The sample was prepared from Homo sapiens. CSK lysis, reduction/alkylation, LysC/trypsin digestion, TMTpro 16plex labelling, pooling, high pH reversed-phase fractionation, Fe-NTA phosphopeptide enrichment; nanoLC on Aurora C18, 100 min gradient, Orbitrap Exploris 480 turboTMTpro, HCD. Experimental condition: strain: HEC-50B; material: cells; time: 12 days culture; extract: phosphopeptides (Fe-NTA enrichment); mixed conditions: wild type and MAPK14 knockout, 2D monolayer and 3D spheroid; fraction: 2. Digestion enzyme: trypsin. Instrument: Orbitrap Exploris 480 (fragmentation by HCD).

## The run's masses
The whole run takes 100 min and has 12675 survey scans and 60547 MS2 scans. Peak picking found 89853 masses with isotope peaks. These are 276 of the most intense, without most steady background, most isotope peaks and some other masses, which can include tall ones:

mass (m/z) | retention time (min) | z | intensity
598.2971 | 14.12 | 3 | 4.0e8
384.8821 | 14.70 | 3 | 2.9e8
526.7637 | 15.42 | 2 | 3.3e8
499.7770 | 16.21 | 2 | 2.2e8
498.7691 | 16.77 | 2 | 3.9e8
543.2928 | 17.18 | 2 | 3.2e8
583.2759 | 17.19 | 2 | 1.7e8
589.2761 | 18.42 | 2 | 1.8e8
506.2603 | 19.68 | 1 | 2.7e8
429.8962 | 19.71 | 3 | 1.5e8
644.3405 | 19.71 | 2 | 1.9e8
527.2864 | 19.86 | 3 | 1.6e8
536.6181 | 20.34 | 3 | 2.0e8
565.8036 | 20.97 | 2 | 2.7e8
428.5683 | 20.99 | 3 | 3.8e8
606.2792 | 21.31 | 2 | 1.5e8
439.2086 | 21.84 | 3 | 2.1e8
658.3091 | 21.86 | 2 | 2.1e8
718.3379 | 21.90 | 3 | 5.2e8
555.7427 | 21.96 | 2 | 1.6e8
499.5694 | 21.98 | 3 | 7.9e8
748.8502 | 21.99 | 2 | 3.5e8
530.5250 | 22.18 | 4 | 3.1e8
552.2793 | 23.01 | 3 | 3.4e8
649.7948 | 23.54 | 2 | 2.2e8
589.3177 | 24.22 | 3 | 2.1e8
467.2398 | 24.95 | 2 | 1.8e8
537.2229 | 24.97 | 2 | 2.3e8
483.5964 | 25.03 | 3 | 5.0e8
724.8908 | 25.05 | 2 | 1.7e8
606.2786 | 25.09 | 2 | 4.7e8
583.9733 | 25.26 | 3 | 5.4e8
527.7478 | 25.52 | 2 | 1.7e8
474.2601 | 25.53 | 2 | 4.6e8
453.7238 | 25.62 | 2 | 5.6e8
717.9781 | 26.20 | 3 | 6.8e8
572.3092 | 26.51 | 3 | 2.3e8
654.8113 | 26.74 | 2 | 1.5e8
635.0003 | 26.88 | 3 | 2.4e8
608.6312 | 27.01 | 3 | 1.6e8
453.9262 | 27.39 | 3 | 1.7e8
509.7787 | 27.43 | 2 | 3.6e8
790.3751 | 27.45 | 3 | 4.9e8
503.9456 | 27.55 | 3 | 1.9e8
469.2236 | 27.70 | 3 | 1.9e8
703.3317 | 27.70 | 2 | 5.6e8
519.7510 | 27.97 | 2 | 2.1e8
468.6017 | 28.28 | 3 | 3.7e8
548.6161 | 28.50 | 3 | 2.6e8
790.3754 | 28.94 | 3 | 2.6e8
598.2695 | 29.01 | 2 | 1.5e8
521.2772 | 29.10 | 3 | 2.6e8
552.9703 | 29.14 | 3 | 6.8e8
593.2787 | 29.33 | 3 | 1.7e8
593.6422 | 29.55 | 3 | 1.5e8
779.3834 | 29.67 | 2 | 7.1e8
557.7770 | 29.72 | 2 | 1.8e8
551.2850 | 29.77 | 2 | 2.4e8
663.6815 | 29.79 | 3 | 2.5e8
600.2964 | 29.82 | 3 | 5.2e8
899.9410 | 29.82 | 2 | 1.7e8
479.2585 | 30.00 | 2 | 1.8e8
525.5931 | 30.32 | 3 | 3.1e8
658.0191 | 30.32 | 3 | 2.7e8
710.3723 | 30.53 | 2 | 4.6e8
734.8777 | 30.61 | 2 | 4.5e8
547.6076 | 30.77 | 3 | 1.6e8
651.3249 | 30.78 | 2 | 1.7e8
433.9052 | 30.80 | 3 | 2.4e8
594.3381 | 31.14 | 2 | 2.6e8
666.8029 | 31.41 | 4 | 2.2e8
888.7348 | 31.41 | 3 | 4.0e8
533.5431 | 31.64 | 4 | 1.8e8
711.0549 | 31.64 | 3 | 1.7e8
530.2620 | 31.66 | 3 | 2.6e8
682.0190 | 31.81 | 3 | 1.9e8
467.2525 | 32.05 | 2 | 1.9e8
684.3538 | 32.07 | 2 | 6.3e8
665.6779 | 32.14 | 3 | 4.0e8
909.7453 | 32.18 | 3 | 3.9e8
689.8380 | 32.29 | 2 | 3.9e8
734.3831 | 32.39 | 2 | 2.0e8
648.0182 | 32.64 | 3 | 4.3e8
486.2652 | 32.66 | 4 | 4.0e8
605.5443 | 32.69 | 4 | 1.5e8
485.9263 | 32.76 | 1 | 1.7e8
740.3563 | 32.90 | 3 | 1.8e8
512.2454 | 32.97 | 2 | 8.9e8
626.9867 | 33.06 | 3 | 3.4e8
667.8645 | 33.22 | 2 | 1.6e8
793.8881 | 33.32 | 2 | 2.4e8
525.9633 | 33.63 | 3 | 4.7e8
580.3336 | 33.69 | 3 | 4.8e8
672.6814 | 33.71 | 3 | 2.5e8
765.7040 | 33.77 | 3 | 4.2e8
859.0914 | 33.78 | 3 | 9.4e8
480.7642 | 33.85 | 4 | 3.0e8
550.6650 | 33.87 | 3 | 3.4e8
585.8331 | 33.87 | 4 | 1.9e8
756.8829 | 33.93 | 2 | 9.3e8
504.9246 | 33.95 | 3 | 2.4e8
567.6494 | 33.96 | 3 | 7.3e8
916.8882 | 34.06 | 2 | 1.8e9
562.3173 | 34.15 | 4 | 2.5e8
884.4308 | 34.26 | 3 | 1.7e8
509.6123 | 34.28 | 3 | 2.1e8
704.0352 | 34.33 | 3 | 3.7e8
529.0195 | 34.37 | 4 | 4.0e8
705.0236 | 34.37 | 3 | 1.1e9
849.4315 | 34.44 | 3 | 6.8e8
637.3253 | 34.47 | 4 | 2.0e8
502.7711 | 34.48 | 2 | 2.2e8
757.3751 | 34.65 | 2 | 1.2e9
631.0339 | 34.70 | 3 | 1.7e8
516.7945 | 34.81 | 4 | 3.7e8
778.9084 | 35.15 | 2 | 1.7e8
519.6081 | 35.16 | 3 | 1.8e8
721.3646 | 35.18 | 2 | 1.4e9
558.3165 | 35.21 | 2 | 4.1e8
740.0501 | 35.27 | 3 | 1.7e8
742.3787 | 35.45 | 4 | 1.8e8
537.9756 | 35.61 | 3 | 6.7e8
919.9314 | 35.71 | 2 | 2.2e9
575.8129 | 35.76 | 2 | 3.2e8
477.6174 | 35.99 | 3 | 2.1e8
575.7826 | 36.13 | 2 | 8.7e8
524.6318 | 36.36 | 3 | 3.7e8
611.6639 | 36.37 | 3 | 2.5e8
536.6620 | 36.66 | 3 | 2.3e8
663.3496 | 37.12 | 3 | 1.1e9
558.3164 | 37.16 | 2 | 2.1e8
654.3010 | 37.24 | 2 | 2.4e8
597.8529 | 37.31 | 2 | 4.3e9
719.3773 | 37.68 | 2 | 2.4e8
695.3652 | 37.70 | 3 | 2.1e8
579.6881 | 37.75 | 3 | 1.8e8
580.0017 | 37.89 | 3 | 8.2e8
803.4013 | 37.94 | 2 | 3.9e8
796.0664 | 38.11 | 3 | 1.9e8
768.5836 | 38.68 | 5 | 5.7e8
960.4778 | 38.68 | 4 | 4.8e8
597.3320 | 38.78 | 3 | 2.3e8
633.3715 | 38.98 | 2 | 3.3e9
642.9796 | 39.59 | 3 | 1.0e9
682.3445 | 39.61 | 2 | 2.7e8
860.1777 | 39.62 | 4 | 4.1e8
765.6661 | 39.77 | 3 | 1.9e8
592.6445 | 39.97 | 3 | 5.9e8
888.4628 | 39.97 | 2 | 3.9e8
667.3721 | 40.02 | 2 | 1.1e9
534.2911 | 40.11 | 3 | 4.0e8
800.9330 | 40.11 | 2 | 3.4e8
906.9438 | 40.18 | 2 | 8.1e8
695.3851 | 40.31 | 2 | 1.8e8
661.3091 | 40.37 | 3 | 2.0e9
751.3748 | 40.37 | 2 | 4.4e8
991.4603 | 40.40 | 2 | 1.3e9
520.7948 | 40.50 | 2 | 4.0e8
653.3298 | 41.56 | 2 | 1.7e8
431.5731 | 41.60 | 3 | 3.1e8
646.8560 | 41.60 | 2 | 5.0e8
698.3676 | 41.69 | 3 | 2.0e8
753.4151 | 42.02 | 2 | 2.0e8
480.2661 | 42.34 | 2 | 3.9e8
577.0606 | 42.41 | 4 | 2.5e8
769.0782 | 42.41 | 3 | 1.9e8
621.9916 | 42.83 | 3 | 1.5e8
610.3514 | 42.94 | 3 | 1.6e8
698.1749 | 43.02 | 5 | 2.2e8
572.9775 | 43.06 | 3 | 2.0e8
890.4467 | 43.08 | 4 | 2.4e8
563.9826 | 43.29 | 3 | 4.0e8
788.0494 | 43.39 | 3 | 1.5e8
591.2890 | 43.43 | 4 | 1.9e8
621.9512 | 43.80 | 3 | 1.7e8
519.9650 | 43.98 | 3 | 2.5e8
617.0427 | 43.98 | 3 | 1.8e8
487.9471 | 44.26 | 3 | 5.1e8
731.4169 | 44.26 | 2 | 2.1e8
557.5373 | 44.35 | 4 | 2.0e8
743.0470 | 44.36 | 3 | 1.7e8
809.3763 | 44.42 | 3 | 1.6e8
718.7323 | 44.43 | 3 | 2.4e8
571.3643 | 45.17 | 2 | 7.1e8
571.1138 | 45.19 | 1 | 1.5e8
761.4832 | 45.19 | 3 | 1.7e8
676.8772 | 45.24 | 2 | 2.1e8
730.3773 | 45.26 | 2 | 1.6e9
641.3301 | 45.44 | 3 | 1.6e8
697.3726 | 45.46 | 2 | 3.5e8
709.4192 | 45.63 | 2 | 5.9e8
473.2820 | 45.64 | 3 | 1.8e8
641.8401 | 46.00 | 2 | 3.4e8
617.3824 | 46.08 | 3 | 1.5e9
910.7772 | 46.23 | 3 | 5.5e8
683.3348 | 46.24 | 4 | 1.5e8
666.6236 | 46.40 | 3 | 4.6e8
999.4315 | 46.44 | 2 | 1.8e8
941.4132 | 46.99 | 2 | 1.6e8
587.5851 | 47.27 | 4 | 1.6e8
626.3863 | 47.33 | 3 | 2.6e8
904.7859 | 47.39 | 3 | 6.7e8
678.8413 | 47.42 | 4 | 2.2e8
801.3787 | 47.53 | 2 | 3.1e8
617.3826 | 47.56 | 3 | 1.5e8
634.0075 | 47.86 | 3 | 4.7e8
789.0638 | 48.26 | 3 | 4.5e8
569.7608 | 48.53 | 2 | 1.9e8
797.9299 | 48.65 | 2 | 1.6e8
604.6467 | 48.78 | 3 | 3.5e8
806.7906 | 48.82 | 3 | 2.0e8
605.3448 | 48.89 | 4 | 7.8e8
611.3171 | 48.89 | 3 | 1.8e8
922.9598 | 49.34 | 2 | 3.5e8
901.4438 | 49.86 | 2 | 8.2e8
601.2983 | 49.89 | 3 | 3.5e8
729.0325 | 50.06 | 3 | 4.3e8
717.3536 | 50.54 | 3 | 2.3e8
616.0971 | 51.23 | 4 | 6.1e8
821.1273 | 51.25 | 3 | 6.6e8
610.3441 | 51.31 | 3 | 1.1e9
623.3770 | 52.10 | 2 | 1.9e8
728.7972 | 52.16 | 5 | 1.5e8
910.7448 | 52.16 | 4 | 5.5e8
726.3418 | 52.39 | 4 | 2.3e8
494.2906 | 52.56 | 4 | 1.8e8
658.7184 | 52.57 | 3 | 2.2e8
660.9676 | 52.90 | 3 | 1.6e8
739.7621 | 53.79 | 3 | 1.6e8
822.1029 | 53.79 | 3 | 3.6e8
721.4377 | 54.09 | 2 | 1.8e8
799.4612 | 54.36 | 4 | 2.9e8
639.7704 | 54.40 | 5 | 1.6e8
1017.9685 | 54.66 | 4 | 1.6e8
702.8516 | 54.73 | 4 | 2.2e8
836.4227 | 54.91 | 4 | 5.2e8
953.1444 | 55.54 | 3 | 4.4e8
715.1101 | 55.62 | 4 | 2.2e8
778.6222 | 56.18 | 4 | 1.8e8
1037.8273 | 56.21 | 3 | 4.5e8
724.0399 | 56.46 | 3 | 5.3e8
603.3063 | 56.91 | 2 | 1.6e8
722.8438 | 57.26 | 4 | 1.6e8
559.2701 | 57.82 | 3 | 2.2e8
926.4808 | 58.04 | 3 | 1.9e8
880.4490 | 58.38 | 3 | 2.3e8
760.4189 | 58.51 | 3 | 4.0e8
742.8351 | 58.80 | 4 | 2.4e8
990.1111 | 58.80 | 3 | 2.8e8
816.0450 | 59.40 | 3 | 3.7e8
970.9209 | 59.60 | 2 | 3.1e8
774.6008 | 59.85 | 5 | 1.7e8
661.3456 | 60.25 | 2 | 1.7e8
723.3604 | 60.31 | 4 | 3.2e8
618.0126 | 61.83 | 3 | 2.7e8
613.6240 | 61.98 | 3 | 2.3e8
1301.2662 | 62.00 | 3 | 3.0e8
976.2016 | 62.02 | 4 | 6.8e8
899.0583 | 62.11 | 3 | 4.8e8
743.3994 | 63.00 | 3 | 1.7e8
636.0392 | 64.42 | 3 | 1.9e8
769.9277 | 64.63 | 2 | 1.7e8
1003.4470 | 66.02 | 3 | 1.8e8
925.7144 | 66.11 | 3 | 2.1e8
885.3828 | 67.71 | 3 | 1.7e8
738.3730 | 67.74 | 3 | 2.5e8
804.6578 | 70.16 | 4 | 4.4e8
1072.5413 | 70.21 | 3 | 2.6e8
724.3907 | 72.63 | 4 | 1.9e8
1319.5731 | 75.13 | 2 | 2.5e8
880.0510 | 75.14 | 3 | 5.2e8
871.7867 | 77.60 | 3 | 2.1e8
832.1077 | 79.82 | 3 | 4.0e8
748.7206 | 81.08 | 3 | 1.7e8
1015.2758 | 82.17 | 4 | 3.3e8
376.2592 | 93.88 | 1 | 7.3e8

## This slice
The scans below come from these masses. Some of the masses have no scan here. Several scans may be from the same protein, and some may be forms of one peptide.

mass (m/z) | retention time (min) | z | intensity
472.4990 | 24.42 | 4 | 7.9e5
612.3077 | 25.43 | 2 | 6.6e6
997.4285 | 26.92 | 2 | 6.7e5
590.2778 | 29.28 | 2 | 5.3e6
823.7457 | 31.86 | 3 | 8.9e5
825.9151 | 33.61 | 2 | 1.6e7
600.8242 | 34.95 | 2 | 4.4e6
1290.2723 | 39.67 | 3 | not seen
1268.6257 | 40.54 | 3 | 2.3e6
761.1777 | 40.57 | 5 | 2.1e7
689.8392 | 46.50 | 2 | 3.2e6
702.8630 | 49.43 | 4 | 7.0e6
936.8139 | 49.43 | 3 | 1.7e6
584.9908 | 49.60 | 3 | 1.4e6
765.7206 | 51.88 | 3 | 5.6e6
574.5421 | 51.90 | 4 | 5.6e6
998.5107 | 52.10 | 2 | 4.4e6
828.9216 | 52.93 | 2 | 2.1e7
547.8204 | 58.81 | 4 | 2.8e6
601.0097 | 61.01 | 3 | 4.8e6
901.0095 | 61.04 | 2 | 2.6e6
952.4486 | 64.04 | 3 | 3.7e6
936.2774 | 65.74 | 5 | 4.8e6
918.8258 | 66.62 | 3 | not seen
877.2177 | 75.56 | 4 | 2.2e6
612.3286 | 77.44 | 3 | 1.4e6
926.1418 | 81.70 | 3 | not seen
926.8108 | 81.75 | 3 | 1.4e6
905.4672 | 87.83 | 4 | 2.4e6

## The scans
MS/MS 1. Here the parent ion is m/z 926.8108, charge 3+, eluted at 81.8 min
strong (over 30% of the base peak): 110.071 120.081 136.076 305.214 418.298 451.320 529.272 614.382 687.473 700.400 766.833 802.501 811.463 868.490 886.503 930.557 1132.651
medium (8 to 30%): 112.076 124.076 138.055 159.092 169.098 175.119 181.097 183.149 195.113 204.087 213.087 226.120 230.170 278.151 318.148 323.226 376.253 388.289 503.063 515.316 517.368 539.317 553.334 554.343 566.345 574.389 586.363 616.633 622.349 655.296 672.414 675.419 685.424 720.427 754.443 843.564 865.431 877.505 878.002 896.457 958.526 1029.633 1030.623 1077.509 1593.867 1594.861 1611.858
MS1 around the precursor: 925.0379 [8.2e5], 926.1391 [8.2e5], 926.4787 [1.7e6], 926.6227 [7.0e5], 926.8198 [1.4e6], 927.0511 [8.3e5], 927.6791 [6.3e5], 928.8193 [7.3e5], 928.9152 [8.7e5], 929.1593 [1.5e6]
Possible identities:
#1 [TMTpro]-IVGLDQVTGMTETAFGS[Phospho]AYK[TMTpro] selected as M+2 | 99%
From: Myosin-10 (MYH10, P35580)
Fragment ions:
- 120.081: immonium F
- 136.076: immonium Y
- 305.214: intact tag
- 418.298: b1
- 451.320: y1
- 517.368: b2
- 574.389: b3
- 614.382: y2
- 685.424: y3
- 687.473: b4
- 754.443: y4-H3PO4
- 802.501: b5
- 811.463: y5-H3PO4
- 930.557: b6
- 958.526: y6-H3PO4
- 1029.633: b7

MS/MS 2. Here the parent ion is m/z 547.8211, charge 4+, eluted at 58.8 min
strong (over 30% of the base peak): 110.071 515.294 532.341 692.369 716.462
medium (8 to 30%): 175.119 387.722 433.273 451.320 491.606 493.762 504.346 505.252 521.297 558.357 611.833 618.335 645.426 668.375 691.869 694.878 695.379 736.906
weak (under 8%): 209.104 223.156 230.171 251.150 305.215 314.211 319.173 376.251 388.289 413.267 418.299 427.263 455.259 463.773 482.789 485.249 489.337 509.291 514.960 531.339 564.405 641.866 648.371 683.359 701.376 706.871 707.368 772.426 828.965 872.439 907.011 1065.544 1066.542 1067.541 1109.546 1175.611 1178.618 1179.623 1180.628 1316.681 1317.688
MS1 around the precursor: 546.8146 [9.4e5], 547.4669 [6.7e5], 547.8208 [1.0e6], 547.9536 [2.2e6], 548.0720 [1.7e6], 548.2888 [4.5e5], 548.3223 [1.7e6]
Possible identities:
#1 [TMTpro]-AGVLAHLEEERDLK[TMTpro] | 99%
From: Myosin-10 (MYH10, P35580) (or a close relative)
Fragment ions:
- 110.071: immonium H
- 209.104: AH internal
- 223.156: HL-CO internal
- 251.150: HL internal
- 305.215: intact tag
- 376.251: b1
- 427.263: b6++
- 433.273: b2
- 451.320: y1
- 482.789: y5++
- 491.606: y9+++
- 504.346: a3
- 532.341: b3
- 564.405: y2
- 611.833: y7++
- 645.426: b4
- 668.375: y8++
- 716.462: b5
- 736.906: y9++
- 772.426: y10++
- 828.965: y11++
- 907.011: y13++

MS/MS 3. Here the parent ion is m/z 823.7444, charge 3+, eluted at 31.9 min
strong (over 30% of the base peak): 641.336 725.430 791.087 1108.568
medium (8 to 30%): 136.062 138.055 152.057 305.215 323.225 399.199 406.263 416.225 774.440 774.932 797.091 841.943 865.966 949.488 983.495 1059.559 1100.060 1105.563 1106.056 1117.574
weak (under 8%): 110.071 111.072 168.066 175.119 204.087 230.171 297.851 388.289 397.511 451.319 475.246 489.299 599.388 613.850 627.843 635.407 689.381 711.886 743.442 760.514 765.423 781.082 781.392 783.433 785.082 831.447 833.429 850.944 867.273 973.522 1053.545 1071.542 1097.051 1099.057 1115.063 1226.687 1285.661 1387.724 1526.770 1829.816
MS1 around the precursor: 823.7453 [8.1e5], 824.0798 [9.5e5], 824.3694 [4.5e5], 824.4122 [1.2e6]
Possible identities:
#1 [TMTpro]-TPADRGPSPAPAPAAS[Phospho]PQPGSR | 99%
From: Zinc finger protein ZFPM1 (ZFPM1, Q8IX07)
Fragment ions:
- 175.119: y1
- 305.215: intact tag
- 399.199: y4-NH3
- 406.263: b1
- 416.225: y4
- 475.246: y10-H3PO4++
- 627.843: b10++
- 641.336: y6
- 689.381: b4
- 711.886: b12++
- 781.392: y8-H3PO4
- 791.087: precursor-H3PO4+++
- 831.447: b15++
- 841.943: y18-H3PO4++
- 865.966: b16-H3PO4++
- 949.488: y10-H3PO4
- 983.495: y21-H3PO4++
- 1117.574: y12-H3PO4
- 1285.661: y14-H3PO4
- 1526.770: y17-H3PO4

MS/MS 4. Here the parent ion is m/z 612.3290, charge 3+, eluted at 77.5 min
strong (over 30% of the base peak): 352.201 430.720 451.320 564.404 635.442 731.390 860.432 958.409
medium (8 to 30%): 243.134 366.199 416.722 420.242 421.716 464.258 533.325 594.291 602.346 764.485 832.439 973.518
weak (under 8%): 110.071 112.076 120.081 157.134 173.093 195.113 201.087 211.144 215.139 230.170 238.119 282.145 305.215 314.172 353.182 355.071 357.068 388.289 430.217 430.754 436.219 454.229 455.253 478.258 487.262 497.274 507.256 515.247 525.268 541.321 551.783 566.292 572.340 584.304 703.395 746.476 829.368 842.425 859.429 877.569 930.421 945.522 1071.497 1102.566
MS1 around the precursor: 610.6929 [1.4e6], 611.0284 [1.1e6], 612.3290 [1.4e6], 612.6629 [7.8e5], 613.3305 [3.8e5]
Possible identities:
#1 [TMTpro]-DLS[Phospho]EELEALK[TMTpro] | 99%
From: Myosin-10 (MYH10, P35580)
Fragment ions:
- 173.093: EA-CO internal
- 201.087: EA internal
- 215.139: EL-CO internal
- 243.134: EL internal
- 305.215: intact tag
- 314.172: LEA internal
- 420.242: b1
- 451.320: y1
- 533.325: b2
- 564.404: y2
- 602.346: b3-H3PO4
- 635.442: y3
- 731.390: b4-H3PO4
- 746.476: y4-H2O
- 764.485: y4
- 829.368: b4
- 860.432: b5-H3PO4
- 877.569: y5
- 930.421: a5
- 958.409: b5
- 973.518: b6-H3PO4
- 1071.497: b6
- 1102.566: b7-H3PO4

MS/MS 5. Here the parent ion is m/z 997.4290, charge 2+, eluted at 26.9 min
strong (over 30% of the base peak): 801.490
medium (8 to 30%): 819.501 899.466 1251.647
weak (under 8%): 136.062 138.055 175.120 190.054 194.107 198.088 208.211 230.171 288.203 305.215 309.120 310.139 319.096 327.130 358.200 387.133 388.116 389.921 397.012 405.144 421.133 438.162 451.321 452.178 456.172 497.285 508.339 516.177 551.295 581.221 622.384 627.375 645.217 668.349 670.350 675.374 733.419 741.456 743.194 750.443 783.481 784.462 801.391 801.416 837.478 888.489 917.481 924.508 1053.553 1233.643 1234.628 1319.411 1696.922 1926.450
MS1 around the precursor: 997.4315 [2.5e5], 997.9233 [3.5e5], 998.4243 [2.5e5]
Possible identities:
#1 [Acetyl]-M[Oxidation]ES[Phospho]QEPTESSQNGK[TMTpro] | 90%
From: ADP-sugar pyrophosphatase (NUDT5, Q9UKK9)
Fragment ions:
- 190.054: b1
- 305.215: intact tag
- 319.096: b2
- 388.116: b3-H3PO4
- 451.321: y1
- 508.339: y2
- 516.177: b4-H3PO4
- 622.384: y3
- 645.217: b5-H3PO4
- 733.419: y4-NH3
- 743.194: b5
- 750.443: y4
- 837.478: y5
- 924.508: y6
- 1053.553: y7
- 1233.643: y9-H2O
- 1234.628: y9-NH3
- 1251.647: y9

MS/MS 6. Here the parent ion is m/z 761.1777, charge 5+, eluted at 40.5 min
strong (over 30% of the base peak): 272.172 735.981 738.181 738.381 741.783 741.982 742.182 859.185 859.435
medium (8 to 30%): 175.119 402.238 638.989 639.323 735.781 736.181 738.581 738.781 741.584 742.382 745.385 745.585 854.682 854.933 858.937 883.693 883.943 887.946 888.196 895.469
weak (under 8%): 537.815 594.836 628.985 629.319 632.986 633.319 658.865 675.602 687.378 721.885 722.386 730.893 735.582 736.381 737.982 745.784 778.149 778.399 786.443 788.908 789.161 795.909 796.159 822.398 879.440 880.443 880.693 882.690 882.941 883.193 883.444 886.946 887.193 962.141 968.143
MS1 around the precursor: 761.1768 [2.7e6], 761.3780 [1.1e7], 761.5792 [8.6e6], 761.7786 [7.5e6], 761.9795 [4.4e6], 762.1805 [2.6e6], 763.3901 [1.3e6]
Possible identities:
#1 [TMTpro]-RVQDLSAGGQGSLTDSGPERRPEGPGAQAPSS[Phospho]PR | 55%
#2 [TMTpro]-RVQDLSAGGQGSLTDS[Phospho]GPERRPEGPGAQAPSSPR | 20%
#3 [TMTpro]-RVQDLSAGGQGSLTDSGPERRPEGPGAQAPS[Phospho]SPR | 5%
#4 anything else | 20%
Too few site-determining ions to place the modification firmly.
From: Alpha-taxilin (TXLNA, P40222)
Fragment ions (top candidate):
- 175.119: y1
- 272.172: y2
- 402.238: b4++
- 537.815: b7++
- 594.836: b9++
- 658.865: b10++
- 687.378: b11++
- 721.885: b12-H2O++
- 722.386: b12-NH3++
- 730.893: b12++
- 741.584: precursor-H3PO4^5
- 786.443: b4-NH3
- 895.469: b15++

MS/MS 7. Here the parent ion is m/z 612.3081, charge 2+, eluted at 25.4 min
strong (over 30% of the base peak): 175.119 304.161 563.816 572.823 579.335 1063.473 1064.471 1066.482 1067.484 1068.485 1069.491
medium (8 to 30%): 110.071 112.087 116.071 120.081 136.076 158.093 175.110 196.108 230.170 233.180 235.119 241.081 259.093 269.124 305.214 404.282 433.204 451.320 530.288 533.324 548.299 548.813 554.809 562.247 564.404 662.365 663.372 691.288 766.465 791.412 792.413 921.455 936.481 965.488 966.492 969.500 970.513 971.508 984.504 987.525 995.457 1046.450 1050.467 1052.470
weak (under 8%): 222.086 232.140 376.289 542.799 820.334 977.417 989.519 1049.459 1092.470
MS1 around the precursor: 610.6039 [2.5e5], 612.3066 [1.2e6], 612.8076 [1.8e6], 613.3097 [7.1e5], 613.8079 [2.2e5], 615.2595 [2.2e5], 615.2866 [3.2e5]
Possible identities:
#1 [TMTpro]-VEEEEER | 99%
From: Myosin-10 (MYH10, P35580) (or a close relative)
Fragment ions:
- 112.087: immonium R-NH3
- 158.093: y1-NH3
- 175.119: y1
- 304.161: y2
- 305.214: intact tag
- 376.289: a1
- 404.282: b1
- 433.204: y3
- 533.324: b2
- 562.247: y4
- 662.365: b3
- 691.288: y5
- 791.412: b4
- 820.334: y6

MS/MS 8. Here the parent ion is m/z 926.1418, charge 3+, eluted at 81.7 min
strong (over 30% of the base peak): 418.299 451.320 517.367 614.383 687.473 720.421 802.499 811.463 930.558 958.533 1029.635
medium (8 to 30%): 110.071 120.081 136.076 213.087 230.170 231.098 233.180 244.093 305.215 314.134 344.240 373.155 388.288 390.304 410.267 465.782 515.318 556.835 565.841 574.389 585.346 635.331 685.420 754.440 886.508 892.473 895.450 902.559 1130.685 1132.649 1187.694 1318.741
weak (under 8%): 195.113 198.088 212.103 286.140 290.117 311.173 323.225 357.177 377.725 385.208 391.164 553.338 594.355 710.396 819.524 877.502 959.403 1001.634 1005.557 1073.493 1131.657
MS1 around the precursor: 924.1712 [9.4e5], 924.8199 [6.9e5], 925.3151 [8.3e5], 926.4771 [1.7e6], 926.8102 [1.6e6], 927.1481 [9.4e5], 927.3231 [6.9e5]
Possible identities:
#1 [TMTpro]-IVGLDQVTGMTETAFGS[Phospho]AYK[TMTpro] | 99%
From: Myosin-10 (MYH10, P35580)
Fragment ions:
- 120.081: immonium F
- 136.076: immonium Y
- 213.087: TE-H2O internal
- 231.098: TE internal
- 244.093: DQ internal
- 286.140: GLD internal
- 290.117: TGM internal
- 305.215: intact tag
- 357.177: LDQ internal
- 377.725: y4-H3PO4++
- 385.208: VGLD internal
- 390.304: a1
- 391.164: TGMT internal
- 418.299: b1
- 451.320: y1
- 517.367: b2
- 574.389: b3
- 614.383: y2
- 685.420: y3
- 687.473: b4
- 754.440: y4-H3PO4
- 802.499: b5
- 811.463: y5-H3PO4
- 902.559: a6
- 930.558: b6
- 958.533: y6-H3PO4
- 1001.634: a7
- 1029.635: b7
- 1130.685: b8
- 1187.694: b9
- 1318.741: b10

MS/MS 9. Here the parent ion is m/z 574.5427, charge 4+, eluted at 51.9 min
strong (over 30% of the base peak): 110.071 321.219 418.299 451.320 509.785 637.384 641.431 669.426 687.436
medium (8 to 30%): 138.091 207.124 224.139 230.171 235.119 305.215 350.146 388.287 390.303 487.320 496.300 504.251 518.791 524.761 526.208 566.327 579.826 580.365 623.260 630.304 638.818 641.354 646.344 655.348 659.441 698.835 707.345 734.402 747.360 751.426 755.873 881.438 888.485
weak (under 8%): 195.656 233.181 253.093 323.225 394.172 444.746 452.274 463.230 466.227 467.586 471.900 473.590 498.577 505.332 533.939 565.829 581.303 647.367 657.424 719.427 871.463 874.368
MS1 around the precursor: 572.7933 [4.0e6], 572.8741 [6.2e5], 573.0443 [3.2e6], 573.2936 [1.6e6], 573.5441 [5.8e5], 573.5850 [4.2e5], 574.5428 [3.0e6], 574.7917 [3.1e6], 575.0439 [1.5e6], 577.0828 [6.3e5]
Possible identities:
#1 [TMTpro]-ISS[Phospho]IPHDLC[Carbamidomethyl]HNGEK[TMTpro] | 90%
#2 [TMTpro]-IS[Phospho]SIPHDLC[Carbamidomethyl]HNGEK[TMTpro] | 10%
Too few site-determining ions to place the modification firmly.
From: Stromal interaction molecule 2 (STIM2, Q9P246)
Fragment ions (top candidate):
- 110.071: immonium H
- 207.124: PH-CO internal
- 235.119: PH internal
- 253.093: HD internal
- 305.215: intact tag
- 350.146: PHD internal
- 390.303: a1
- 418.299: b1
- 444.746: y5++
- 451.320: y1
- 463.230: IPHD internal
- 471.900: y9+++
- 487.320: b2-H2O
- 504.251: y10+++
- 505.332: b2
- 518.791: b7-H3PO4++
- 524.761: y6++
- 526.208: HDLC[Carbamidomethyl] internal
- 580.365: y2
- 581.303: y7++
- 623.260: PHDLC[Carbamidomethyl] internal
- 630.304: y8-NH3++
- 637.384: y3
- 638.818: y8++
- 655.348: b9-H3PO4++
- 687.436: b4-H3PO4
- 698.835: y9-NH3++
- 707.345: y9++
- 734.402: y4-NH3
- 747.360: y10-NH3++
- 751.426: y4
- 755.873: y10++
- 871.463: y5-NH3
- 888.485: y5

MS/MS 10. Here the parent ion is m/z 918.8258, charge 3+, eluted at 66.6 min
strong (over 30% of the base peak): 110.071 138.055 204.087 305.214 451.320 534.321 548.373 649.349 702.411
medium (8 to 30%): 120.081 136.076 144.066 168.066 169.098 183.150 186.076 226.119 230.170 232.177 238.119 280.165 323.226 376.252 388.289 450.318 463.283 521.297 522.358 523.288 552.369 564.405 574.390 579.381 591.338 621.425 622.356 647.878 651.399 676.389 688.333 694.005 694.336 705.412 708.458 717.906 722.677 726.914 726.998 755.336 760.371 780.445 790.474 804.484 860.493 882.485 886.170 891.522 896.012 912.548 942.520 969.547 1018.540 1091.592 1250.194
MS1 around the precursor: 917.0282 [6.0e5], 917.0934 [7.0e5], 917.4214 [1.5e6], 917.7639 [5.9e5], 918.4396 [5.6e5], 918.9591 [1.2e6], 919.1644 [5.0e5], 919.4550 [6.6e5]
Possible identities:
#1 [TMTpro]-K[TMTpro]VDDDLGTIES[Phospho]LEEAK[TMTpro] | 80%
#2 [TMTpro]-K[TMTpro]VDDDLGT[Phospho]IESLEEAK[TMTpro] | 20%
Too few site-determining ions to place the modification firmly.
From: Myosin-10 (MYH10, P35580)
Fragment ions (top candidate):
- 305.214: intact tag
- 451.320: y1
- 522.358: y2
- 591.338: b5++
- 647.878: b6++
- 651.399: y3
- 676.389: b7++
- 717.906: b8-H2O++
- 726.914: b8++
- 780.445: y4
- 882.485: b11-H3PO4++
- 886.170: precursor-H3PO4+++
- 1091.592: y7-H3PO4

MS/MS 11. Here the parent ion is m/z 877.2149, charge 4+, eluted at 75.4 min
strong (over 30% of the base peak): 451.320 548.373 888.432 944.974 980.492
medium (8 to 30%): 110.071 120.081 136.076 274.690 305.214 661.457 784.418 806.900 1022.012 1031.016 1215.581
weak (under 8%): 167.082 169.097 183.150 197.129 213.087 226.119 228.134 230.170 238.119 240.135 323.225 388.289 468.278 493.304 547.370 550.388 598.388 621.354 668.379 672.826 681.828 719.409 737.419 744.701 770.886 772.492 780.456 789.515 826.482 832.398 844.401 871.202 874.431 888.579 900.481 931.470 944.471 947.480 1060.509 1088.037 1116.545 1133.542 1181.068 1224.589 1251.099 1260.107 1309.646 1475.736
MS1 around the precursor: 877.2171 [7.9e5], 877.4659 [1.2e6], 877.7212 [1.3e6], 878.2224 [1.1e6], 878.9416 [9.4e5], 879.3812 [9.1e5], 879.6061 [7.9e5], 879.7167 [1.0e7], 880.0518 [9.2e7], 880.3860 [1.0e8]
Possible identities:
#1 [TMTpro]-TGASYYGEQTLHYIATNGESAVVQLPK[TMTpro] | 99%
From: Eukaryotic translation initiation factor 2A (EIF2A, Q9BY44)
Fragment ions:
- 110.071: immonium H
- 136.076: immonium Y
- 228.134: VQ internal
- 274.690: y2++
- 305.214: intact tag
- 451.320: y1
- 548.373: y2
- 621.354: b4
- 661.457: y3
- 772.492: y4-NH3
- 784.418: b5
- 789.515: y4
- 806.900: b12++
- 888.432: b13++
- 888.579: y5
- 944.974: b14++
- 947.480: b6
- 980.492: b15++
- 1022.012: b16-H2O++
- 1031.016: b16++
- 1088.037: b17++
- 1116.545: b18++
- 1133.542: b8
- 1181.068: b19++
- 1215.581: b20-H2O++
- 1224.589: b20++
- 1251.099: b21-H2O++
- 1260.107: b21++
- 1309.646: b22++
- 1475.736: b11

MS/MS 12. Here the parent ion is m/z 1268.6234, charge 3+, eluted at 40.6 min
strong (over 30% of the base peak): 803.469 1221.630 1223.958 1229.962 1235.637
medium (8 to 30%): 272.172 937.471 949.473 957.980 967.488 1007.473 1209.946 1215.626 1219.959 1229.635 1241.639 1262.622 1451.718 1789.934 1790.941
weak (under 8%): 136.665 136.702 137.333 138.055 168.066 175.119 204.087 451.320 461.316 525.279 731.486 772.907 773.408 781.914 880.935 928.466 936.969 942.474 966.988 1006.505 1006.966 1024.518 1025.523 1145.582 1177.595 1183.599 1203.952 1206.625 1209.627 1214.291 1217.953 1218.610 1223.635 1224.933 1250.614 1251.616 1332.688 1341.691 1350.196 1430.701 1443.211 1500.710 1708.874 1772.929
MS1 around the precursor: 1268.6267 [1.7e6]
Possible identities:
#1 [TMTpro]-RVQDLSAGGQGSLTDS[Phospho]GPERRPEGPGAQAPSSPR selected as M+2 | 70%
#2 [TMTpro]-RVQDLSAGGQGSLTDSGPERRPEGPGAQAPSS[Phospho]PR selected as M+2 | 15%
#3 anything else | 15%
Too few site-determining ions to place the modification firmly.
From: Alpha-taxilin (TXLNA, P40222)
Fragment ions (top candidate):
- 175.119: y1
- 272.172: y2
- 461.316: b1
- 525.279: y5-H2O
- 772.907: y15-H2O++
- 773.408: y15-H2O++ 13C
- 781.914: y15++
- 803.469: b4
- 957.980: y19-H3PO4++
- 967.488: y10
- 1006.505: y11-H2O
- 1006.966: y19++
- 1007.473: b17++
- 1024.518: y11
- 1025.523: y11 13C
- 1250.614: y13
- 1251.616: y13 13C
- 1789.934: b15
- 1790.941: b15 13C

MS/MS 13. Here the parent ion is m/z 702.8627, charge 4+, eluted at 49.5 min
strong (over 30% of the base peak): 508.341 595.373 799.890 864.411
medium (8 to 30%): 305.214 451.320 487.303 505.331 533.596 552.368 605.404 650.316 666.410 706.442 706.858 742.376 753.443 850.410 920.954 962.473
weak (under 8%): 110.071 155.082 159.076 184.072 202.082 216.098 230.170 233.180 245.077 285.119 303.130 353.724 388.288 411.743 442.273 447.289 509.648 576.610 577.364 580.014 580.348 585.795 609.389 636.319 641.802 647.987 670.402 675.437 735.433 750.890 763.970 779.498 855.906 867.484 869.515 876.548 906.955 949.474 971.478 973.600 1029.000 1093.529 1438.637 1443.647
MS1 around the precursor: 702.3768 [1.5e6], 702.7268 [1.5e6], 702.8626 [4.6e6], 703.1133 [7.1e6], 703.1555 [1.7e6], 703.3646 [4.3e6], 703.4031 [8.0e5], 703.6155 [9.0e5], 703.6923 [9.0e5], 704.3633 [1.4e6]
Possible identities:
#1 [TMTpro]-HAEQERDELADEITNSASGK[TMTpro] | 99%
From: Myosin-10 (MYH10, P35580)
Fragment ions:
- 110.071: immonium H
- 159.076: SA internal
- 184.072: NS-H2O internal
- 202.082: NS internal
- 216.098: TN internal
- 245.077: DE internal
- 285.119: TNS-H2O internal
- 303.130: TNS internal
- 305.214: intact tag
- 442.273: b1
- 451.320: y1
- 508.341: y2
- 533.596: b11+++
- 576.610: b12+++
- 577.364: y3-H2O
- 585.795: b7++
- 595.373: y3
- 641.802: b8-NH3++
- 647.987: b14+++
- 650.316: b8++
- 666.410: y4
- 706.858: b9++
- 735.433: y5-H2O
- 742.376: b10++
- 753.443: y5
- 799.890: b11++
- 855.906: b12-NH3++
- 864.411: b12++
- 867.484: y6
- 920.954: b13++
- 962.473: b14-H2O++
- 971.478: b14++

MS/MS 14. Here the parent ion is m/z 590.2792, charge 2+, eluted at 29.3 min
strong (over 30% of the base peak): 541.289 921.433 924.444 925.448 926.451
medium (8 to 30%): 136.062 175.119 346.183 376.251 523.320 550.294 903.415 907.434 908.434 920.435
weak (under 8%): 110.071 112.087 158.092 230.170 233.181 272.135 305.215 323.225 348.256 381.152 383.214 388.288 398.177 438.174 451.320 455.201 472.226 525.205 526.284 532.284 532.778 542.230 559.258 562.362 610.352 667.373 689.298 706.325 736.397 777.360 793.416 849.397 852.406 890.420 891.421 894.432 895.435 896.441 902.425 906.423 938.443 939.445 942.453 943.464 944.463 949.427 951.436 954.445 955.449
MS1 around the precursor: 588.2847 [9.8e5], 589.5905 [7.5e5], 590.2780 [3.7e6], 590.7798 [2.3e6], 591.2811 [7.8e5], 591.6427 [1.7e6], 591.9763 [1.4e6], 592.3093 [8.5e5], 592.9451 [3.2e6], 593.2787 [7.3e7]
Possible identities:
#1 [TMTpro]-AFSGS[Phospho]GNR | 99%
From: Ubiquitin recognition factor in ER-associated degradation protein 1 (UFD1, Q92890)
Fragment ions:
- 112.087: immonium R-NH3
- 158.092: y1-NH3
- 175.119: y1
- 272.135: y2-NH3
- 305.215: intact tag
- 346.183: y3
- 348.256: a1
- 376.251: b1
- 472.226: y5-H3PO4
- 523.320: b2
- 541.289: precursor-H3PO4++
- 559.258: y6-H3PO4
- 610.352: b3
- 667.373: b4
- 706.325: y7-H3PO4
- 736.397: b5-H3PO4
- 793.416: b6-H3PO4

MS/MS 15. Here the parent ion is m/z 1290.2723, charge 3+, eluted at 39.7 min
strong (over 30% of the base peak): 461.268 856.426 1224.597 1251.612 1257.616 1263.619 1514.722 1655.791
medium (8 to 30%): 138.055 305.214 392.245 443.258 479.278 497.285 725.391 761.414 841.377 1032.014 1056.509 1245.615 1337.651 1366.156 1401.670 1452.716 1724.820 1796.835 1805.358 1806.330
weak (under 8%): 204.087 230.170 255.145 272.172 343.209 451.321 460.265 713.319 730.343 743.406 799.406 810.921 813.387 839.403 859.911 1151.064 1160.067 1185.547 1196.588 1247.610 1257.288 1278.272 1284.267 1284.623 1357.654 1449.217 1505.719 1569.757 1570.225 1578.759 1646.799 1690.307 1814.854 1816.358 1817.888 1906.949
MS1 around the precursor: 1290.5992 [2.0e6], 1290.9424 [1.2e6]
Possible identities:
#1 [TMTpro]-SS[Phospho]PGQPEAGPEGAQERPSQAAPAVEAEGPGSSQAPR | 99%
From: Alpha-taxilin (TXLNA, P40222)
Fragment ions:
- 255.145: y2-NH3
- 272.172: y2
- 305.214: intact tag
- 343.209: y3
- 392.245: b1
- 461.268: b2-H3PO4
- 713.319: b4
- 743.406: b5-H3PO4
- 799.406: y8
- 813.387: a5
- 839.403: y9-NH3
- 841.377: b5
- 856.426: y9
- 1032.014: y21++
- 1056.509: y11
- 1160.067: b21-H3PO4++
- 1185.547: y12
- 1224.597: y25++
- 1257.616: precursor-H3PO4+++
- 1284.267: precursor-H2O+++
- 1284.623: y13
- 1337.651: y27++
- 1357.654: y28-NH3++
- 1366.156: y28++
- 1401.670: y29++
- 1452.716: y15
- 1514.722: y31++
- 1569.757: y32-H2O++
- 1570.225: y32-NH3++
- 1578.759: y32++
- 1646.799: y34-H2O++
- 1655.791: y34++
- 1690.307: y35-H3PO4++

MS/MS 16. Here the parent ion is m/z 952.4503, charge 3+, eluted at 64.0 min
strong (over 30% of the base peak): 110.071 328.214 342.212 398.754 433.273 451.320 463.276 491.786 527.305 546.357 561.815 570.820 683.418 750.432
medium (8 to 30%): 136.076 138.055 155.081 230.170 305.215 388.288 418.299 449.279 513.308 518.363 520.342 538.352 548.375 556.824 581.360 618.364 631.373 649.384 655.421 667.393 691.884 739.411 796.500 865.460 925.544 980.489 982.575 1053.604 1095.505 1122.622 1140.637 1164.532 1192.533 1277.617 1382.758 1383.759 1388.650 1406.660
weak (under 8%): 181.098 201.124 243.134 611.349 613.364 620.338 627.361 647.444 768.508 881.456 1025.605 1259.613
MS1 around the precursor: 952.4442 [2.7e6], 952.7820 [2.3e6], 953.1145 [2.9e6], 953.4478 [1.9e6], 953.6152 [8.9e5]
Possible identities:
#1 [TMTpro]-QLHLEGASLELS[Phospho]DDDT[Phospho]ESK[TMTpro] | 98%
From: Myosin-10 (MYH10, P35580)
Fragment ions:
- 110.071: immonium H
- 201.124: SL internal
- 243.134: LE internal
- 305.215: intact tag
- 342.212: b3++
- 398.754: b4++
- 433.273: b1
- 451.320: y1
- 463.276: b5++
- 491.786: b6++
- 518.363: a2
- 520.342: y2-H2O
- 527.305: b7++
- 538.352: y2
- 546.357: b2
- 561.815: b8-H2O++
- 570.820: b8++
- 627.361: b9++
- 649.384: y3-H2O
- 655.421: a3
- 667.393: y3
- 683.418: b3
- 691.884: b10++
- 750.432: y4-H3PO4
- 768.508: a4
- 796.500: b4
- 865.460: y5-H3PO4
- 925.544: b5
- 980.489: y6-H3PO4
- 1025.605: a7
- 1053.604: b7
- 1095.505: y7-H3PO4
- 1122.622: b8-H2O
- 1140.637: b8
- 1382.758: b10
- 1383.759: b10 13C

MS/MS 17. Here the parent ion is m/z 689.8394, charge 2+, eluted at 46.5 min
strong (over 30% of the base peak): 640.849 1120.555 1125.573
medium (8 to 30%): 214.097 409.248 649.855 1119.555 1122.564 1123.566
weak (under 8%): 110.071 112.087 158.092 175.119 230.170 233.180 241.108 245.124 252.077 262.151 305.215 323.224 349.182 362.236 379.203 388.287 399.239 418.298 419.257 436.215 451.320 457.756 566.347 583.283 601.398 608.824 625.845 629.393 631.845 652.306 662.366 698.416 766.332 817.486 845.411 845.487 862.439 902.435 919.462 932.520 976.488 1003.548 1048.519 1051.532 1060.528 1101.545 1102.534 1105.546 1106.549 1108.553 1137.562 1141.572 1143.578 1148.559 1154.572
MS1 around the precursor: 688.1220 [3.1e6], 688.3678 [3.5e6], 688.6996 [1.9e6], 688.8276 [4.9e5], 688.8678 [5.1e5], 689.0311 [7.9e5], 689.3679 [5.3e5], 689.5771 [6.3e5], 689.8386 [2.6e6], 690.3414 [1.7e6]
Possible identities:
#1 [TMTpro]-GGPIS[Phospho]FSSSR | 99%
From: Myosin-10 (MYH10, P35580)
Fragment ions:
- 112.087: immonium R-NH3
- 158.092: y1-NH3
- 175.119: y1
- 245.124: y2-NH3
- 262.151: y2
- 305.215: intact tag
- 349.182: y3
- 362.236: b1
- 419.257: b2
- 436.215: y4
- 583.283: y5
- 601.398: a4
- 629.393: b4
- 640.849: precursor-H3PO4++
- 652.306: y6-H3PO4
- 698.416: b5-H3PO4
- 845.487: b6-H3PO4
- 862.439: y8-H3PO4
- 919.462: y9-H3PO4
- 932.520: b7-H3PO4

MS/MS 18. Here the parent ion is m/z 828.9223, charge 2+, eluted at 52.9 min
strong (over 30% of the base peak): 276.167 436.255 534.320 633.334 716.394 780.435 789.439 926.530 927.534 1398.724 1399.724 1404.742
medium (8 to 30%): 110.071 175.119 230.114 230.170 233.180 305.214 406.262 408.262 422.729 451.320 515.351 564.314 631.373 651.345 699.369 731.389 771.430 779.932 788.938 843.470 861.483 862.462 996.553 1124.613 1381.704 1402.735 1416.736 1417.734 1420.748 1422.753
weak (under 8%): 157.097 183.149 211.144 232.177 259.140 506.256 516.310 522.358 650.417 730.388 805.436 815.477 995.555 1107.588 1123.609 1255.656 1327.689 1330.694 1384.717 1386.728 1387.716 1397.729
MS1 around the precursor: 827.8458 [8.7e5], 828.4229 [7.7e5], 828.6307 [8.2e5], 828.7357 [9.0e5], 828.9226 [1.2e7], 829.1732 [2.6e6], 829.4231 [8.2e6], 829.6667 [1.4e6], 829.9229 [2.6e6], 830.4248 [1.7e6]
Possible identities:
#1 [TMTpro]-MQS[Phospho]PIPLTETR | 99%
From: Cytoplasmic tRNA 2-thiolation protein 2 (CTU2, Q2VPK5)
Fragment ions:
- 175.119: y1
- 259.140: y2-NH3
- 276.167: y2
- 305.214: intact tag
- 408.262: a1
- 436.255: b1
- 506.256: y4
- 564.314: b2
- 633.334: b3-H3PO4
- 699.369: y6-NH3
- 716.394: y6
- 730.388: b4-H3PO4
- 779.932: precursor-H3PO4++
- 843.470: b5-H3PO4
- 926.530: y8
- 995.555: y9-H3PO4
- 1123.609: y10-H3PO4

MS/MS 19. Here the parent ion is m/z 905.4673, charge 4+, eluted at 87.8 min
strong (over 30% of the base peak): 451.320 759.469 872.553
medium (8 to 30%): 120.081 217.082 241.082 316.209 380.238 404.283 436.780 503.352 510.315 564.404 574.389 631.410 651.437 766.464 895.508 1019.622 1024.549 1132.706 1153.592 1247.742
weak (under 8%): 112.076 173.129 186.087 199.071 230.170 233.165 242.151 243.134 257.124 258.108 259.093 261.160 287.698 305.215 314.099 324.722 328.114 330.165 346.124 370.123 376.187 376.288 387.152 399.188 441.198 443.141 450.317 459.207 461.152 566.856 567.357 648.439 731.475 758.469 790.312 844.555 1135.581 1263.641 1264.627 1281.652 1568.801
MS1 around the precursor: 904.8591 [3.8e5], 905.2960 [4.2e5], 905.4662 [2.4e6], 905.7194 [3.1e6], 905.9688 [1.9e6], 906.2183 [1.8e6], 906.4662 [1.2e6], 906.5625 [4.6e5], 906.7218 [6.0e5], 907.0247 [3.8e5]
Possible identities:
#1 [TMTpro]-VVAGQIFLDSEESELESSIQEEEDSLK[TMTpro] | 99%
From: Protein sel-1 homolog 1 (SEL1L, Q9UBV2)
Fragment ions:
- 120.081: immonium F
- 186.087: GQ internal
- 199.071: SE-H2O internal
- 217.082: SE internal
- 233.165: IF-CO internal
- 241.082: EE-H2O internal
- 242.151: QI internal
- 243.134: EL internal
- 257.124: AGQ internal
- 258.108: QE internal
- 259.093: EE internal
- 261.160: IF internal
- 305.215: intact tag
- 328.114: SEE-H2O internal
- 330.165: SEL internal
- 346.124: SEE internal
- 376.187: FLD internal
- 376.288: a1
- 387.152: QEE internal
- 404.283: b1
- 451.320: y1
- 459.207: ESEL internal
- 461.152: DSEE internal
- 503.352: b2
- 564.404: y2
- 574.389: b3
- 631.410: b4
- 651.437: y3
- 731.475: a5
- 759.469: b5
- 766.464: y4
- 844.555: a6
- 872.553: b6
- 895.508: y5
- 1019.622: b7
- 1024.549: y6
- 1132.706: b8
- 1135.581: y7-H2O
- 1153.592: y7
- 1247.742: b9
- 1263.641: y8-H2O
- 1264.627: y8-NH3
- 1281.652: y8
- 1568.801: y11

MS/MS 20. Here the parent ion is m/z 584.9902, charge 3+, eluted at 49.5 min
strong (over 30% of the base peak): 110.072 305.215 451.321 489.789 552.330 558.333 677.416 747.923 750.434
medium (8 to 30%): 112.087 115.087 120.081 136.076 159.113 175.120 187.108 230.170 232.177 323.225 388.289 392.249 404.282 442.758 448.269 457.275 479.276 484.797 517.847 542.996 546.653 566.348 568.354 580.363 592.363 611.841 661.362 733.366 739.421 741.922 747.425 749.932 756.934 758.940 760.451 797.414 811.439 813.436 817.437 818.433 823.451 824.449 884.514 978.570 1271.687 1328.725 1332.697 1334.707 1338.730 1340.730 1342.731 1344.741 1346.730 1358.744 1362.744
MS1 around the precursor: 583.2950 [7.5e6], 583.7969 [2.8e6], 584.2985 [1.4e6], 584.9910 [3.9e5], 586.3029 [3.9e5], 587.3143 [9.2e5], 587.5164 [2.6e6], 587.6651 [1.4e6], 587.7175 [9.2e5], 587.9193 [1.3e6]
Possible identities:
#1 [TMTpro]-SSIFRT[Phospho]PEK[TMTpro] | 99%
From: Centrosomal protein of 135 kDa (CEP135, Q66GS9)
Fragment ions:
- 112.087: immonium R-NH3
- 120.081: immonium F
- 305.215: intact tag
- 392.249: b1
- 448.269: b5++
- 451.321: y1
- 479.276: b2
- 489.789: b6-H3PO4++
- 552.330: precursor-H3PO4+++
- 580.363: y2
- 592.363: b3
- 677.416: y3
- 760.451: y4-H3PO4
- 978.570: b6-H3PO4

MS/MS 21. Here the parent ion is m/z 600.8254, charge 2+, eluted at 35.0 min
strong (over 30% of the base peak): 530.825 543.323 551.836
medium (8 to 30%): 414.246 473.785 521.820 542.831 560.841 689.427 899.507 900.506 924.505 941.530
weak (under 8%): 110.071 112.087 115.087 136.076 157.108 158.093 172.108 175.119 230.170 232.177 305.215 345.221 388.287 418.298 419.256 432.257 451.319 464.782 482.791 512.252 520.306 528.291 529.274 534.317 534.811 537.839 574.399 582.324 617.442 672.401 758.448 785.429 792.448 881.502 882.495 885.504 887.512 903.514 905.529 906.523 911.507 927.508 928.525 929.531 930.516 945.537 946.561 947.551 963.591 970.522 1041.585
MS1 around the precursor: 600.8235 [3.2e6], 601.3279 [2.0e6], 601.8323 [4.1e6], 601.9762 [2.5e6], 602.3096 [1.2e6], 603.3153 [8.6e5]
Possible identities:
#1 [TMTpro]-LRDS[Phospho]LGR | 98%
From: Complex I assembly factor ACAD9, mitochondrial (ACAD9, Q9H845)
Fragment ions:
- 112.087: immonium R-NH3
- 157.108: y1-H2O
- 158.093: y1-NH3
- 175.119: y1
- 305.215: intact tag
- 345.221: y3
- 414.246: y4-H3PO4
- 418.298: b1
- 464.782: b6-H3PO4++
- 529.274: y5-H3PO4
- 551.836: precursor-H3PO4++
- 574.399: b2
- 672.401: b3-NH3
- 689.427: b3
- 758.448: b4-H3PO4

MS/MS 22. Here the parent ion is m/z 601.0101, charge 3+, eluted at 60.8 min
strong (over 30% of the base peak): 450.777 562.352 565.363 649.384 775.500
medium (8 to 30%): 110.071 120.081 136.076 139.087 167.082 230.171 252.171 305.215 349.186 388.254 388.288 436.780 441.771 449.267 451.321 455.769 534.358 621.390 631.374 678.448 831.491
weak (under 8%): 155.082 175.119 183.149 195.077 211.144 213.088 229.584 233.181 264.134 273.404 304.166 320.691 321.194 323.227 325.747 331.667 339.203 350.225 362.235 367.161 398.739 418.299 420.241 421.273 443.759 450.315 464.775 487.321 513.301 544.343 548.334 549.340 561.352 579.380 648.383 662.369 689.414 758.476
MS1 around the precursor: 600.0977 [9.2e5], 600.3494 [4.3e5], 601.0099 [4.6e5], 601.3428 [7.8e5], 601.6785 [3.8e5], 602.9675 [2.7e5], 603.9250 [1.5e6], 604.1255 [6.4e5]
Possible identities:
#1 [TMTpro]-GSLSLS[Phospho]PPLNK[TMTpro] | 99%
From: Intraflagellar transport protein 22 homolog (IFT22, Q9H7X7)
Fragment ions:
- 183.149: PL-CO internal
- 211.144: PL internal
- 305.215: intact tag
- 362.235: b1
- 388.254: y4++
- 421.273: a2
- 436.780: y5++
- 449.267: b2
- 451.321: y1
- 534.358: a3
- 544.343: b3-H2O
- 548.334: y2-NH3
- 562.352: b3
- 565.363: y2
- 621.390: a4
- 631.374: b4-H2O
- 649.384: b4
- 678.448: y3
- 758.476: y4-NH3
- 775.500: y4
- 831.491: b6-H3PO4

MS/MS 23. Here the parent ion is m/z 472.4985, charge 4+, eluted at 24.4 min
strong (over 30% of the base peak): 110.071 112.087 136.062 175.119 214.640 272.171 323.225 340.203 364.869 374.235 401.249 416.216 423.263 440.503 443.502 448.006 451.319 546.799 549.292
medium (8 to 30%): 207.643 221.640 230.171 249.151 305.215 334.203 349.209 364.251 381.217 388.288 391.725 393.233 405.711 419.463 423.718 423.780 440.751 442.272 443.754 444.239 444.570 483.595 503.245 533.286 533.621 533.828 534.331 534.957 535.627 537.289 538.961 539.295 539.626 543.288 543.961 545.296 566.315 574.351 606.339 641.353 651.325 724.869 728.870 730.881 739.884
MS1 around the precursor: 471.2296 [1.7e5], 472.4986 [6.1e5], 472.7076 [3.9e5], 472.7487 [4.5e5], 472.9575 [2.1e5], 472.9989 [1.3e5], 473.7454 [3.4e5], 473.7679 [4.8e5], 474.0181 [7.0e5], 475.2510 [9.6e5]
Possible identities: unidentified

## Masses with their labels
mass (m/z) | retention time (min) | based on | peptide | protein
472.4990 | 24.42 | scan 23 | not assigned | -
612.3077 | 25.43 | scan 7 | [TMTpro]-VEEEEER | MYH10 (or a close relative)
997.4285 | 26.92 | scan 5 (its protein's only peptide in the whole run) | [Acetyl]-M[Oxidation]ES[Phospho]QEPTESSQNGK[TMTpro] | NUDT5 (rests on one peptide)
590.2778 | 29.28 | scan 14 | [TMTpro]-AFSGS[Phospho]GNR | UFD1
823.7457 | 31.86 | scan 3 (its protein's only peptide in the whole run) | [TMTpro]-TPADRGPSPAPAPAAS[Phospho]PQPGSR | ZFPM1 (rests on one peptide)
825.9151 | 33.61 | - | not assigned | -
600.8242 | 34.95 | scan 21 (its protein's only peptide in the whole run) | [TMTpro]-LRDS[Phospho]LGR | ACAD9 (rests on one peptide)
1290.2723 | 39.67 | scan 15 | [TMTpro]-SS[Phospho]PGQPEAGPEGAQERPSQAAPAVEAEGPGSSQAPR | TXLNA
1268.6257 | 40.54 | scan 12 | [TMTpro]-RVQDLSAGGQGSLTDS[Phospho]GPERRPEGPGAQAPSSPR selected as M+2 (site uncertain) | TXLNA
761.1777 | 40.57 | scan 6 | [TMTpro]-RVQDLSAGGQGSLTDSGPERRPEGPGAQAPSS[Phospho]PR (site uncertain) | TXLNA
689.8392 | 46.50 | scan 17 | [TMTpro]-GGPIS[Phospho]FSSSR | MYH10
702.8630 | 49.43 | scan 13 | [TMTpro]-HAEQERDELADEITNSASGK[TMTpro] | MYH10
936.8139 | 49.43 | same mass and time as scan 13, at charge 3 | [TMTpro]-HAEQERDELADEITNSASGK[TMTpro] | MYH10
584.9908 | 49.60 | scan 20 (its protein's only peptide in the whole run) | [TMTpro]-SSIFRT[Phospho]PEK[TMTpro] | CEP135 (rests on one peptide)
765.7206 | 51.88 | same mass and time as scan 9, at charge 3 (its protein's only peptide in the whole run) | [TMTpro]-ISS[Phospho]IPHDLC[Carbamidomethyl]HNGEK[TMTpro] (site uncertain) | STIM2 (rests on one peptide)
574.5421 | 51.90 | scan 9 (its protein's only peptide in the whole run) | [TMTpro]-ISS[Phospho]IPHDLC[Carbamidomethyl]HNGEK[TMTpro] (site uncertain) | STIM2 (rests on one peptide)
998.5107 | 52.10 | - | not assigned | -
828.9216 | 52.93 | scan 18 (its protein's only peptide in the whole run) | [TMTpro]-MQS[Phospho]PIPLTETR | CTU2 (rests on one peptide)
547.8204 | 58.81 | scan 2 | [TMTpro]-AGVLAHLEEERDLK[TMTpro] | MYH10 (or a close relative)
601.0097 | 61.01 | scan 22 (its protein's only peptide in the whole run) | [TMTpro]-GSLSLS[Phospho]PPLNK[TMTpro] | IFT22 (rests on one peptide)
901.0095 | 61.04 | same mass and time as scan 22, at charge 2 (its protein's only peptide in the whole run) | [TMTpro]-GSLSLS[Phospho]PPLNK[TMTpro] | IFT22 (rests on one peptide)
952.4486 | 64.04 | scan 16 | [TMTpro]-QLHLEGASLELS[Phospho]DDDT[Phospho]ESK[TMTpro] | MYH10
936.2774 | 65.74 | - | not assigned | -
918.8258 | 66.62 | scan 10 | [TMTpro]-K[TMTpro]VDDDLGTIES[Phospho]LEEAK[TMTpro] (site uncertain) | MYH10
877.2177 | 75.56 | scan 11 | [TMTpro]-TGASYYGEQTLHYIATNGESAVVQLPK[TMTpro] | EIF2A
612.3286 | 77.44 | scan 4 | [TMTpro]-DLS[Phospho]EELEALK[TMTpro] | MYH10
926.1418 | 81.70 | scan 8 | [TMTpro]-IVGLDQVTGMTETAFGS[Phospho]AYK[TMTpro] | MYH10
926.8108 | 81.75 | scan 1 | [TMTpro]-IVGLDQVTGMTETAFGS[Phospho]AYK[TMTpro] selected as M+2 | MYH10
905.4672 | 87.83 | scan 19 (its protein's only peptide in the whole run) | [TMTpro]-VVAGQIFLDSEESELESSIQEEEDSLK[TMTpro] | SEL1L (rests on one peptide)

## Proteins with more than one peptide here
- Scans 1, 2, 4, 7, 8, 10, 13, 16 and 17: 8 peptides of Myosin-10 (MYH10, P35580). These scans cover residues 625-644, 772-785, 931-937, 1143-1152, 1379-1394, 1705-1724, 1931-1940 and 1945-1963 of its 1976 residues. 2 of the peptides could also come from a close relative.
- Scans 6, 12 and 15: 2 peptides of Alpha-taxilin (TXLNA, P40222). These scans cover residues 18-53 and 484-517 of its 546 residues.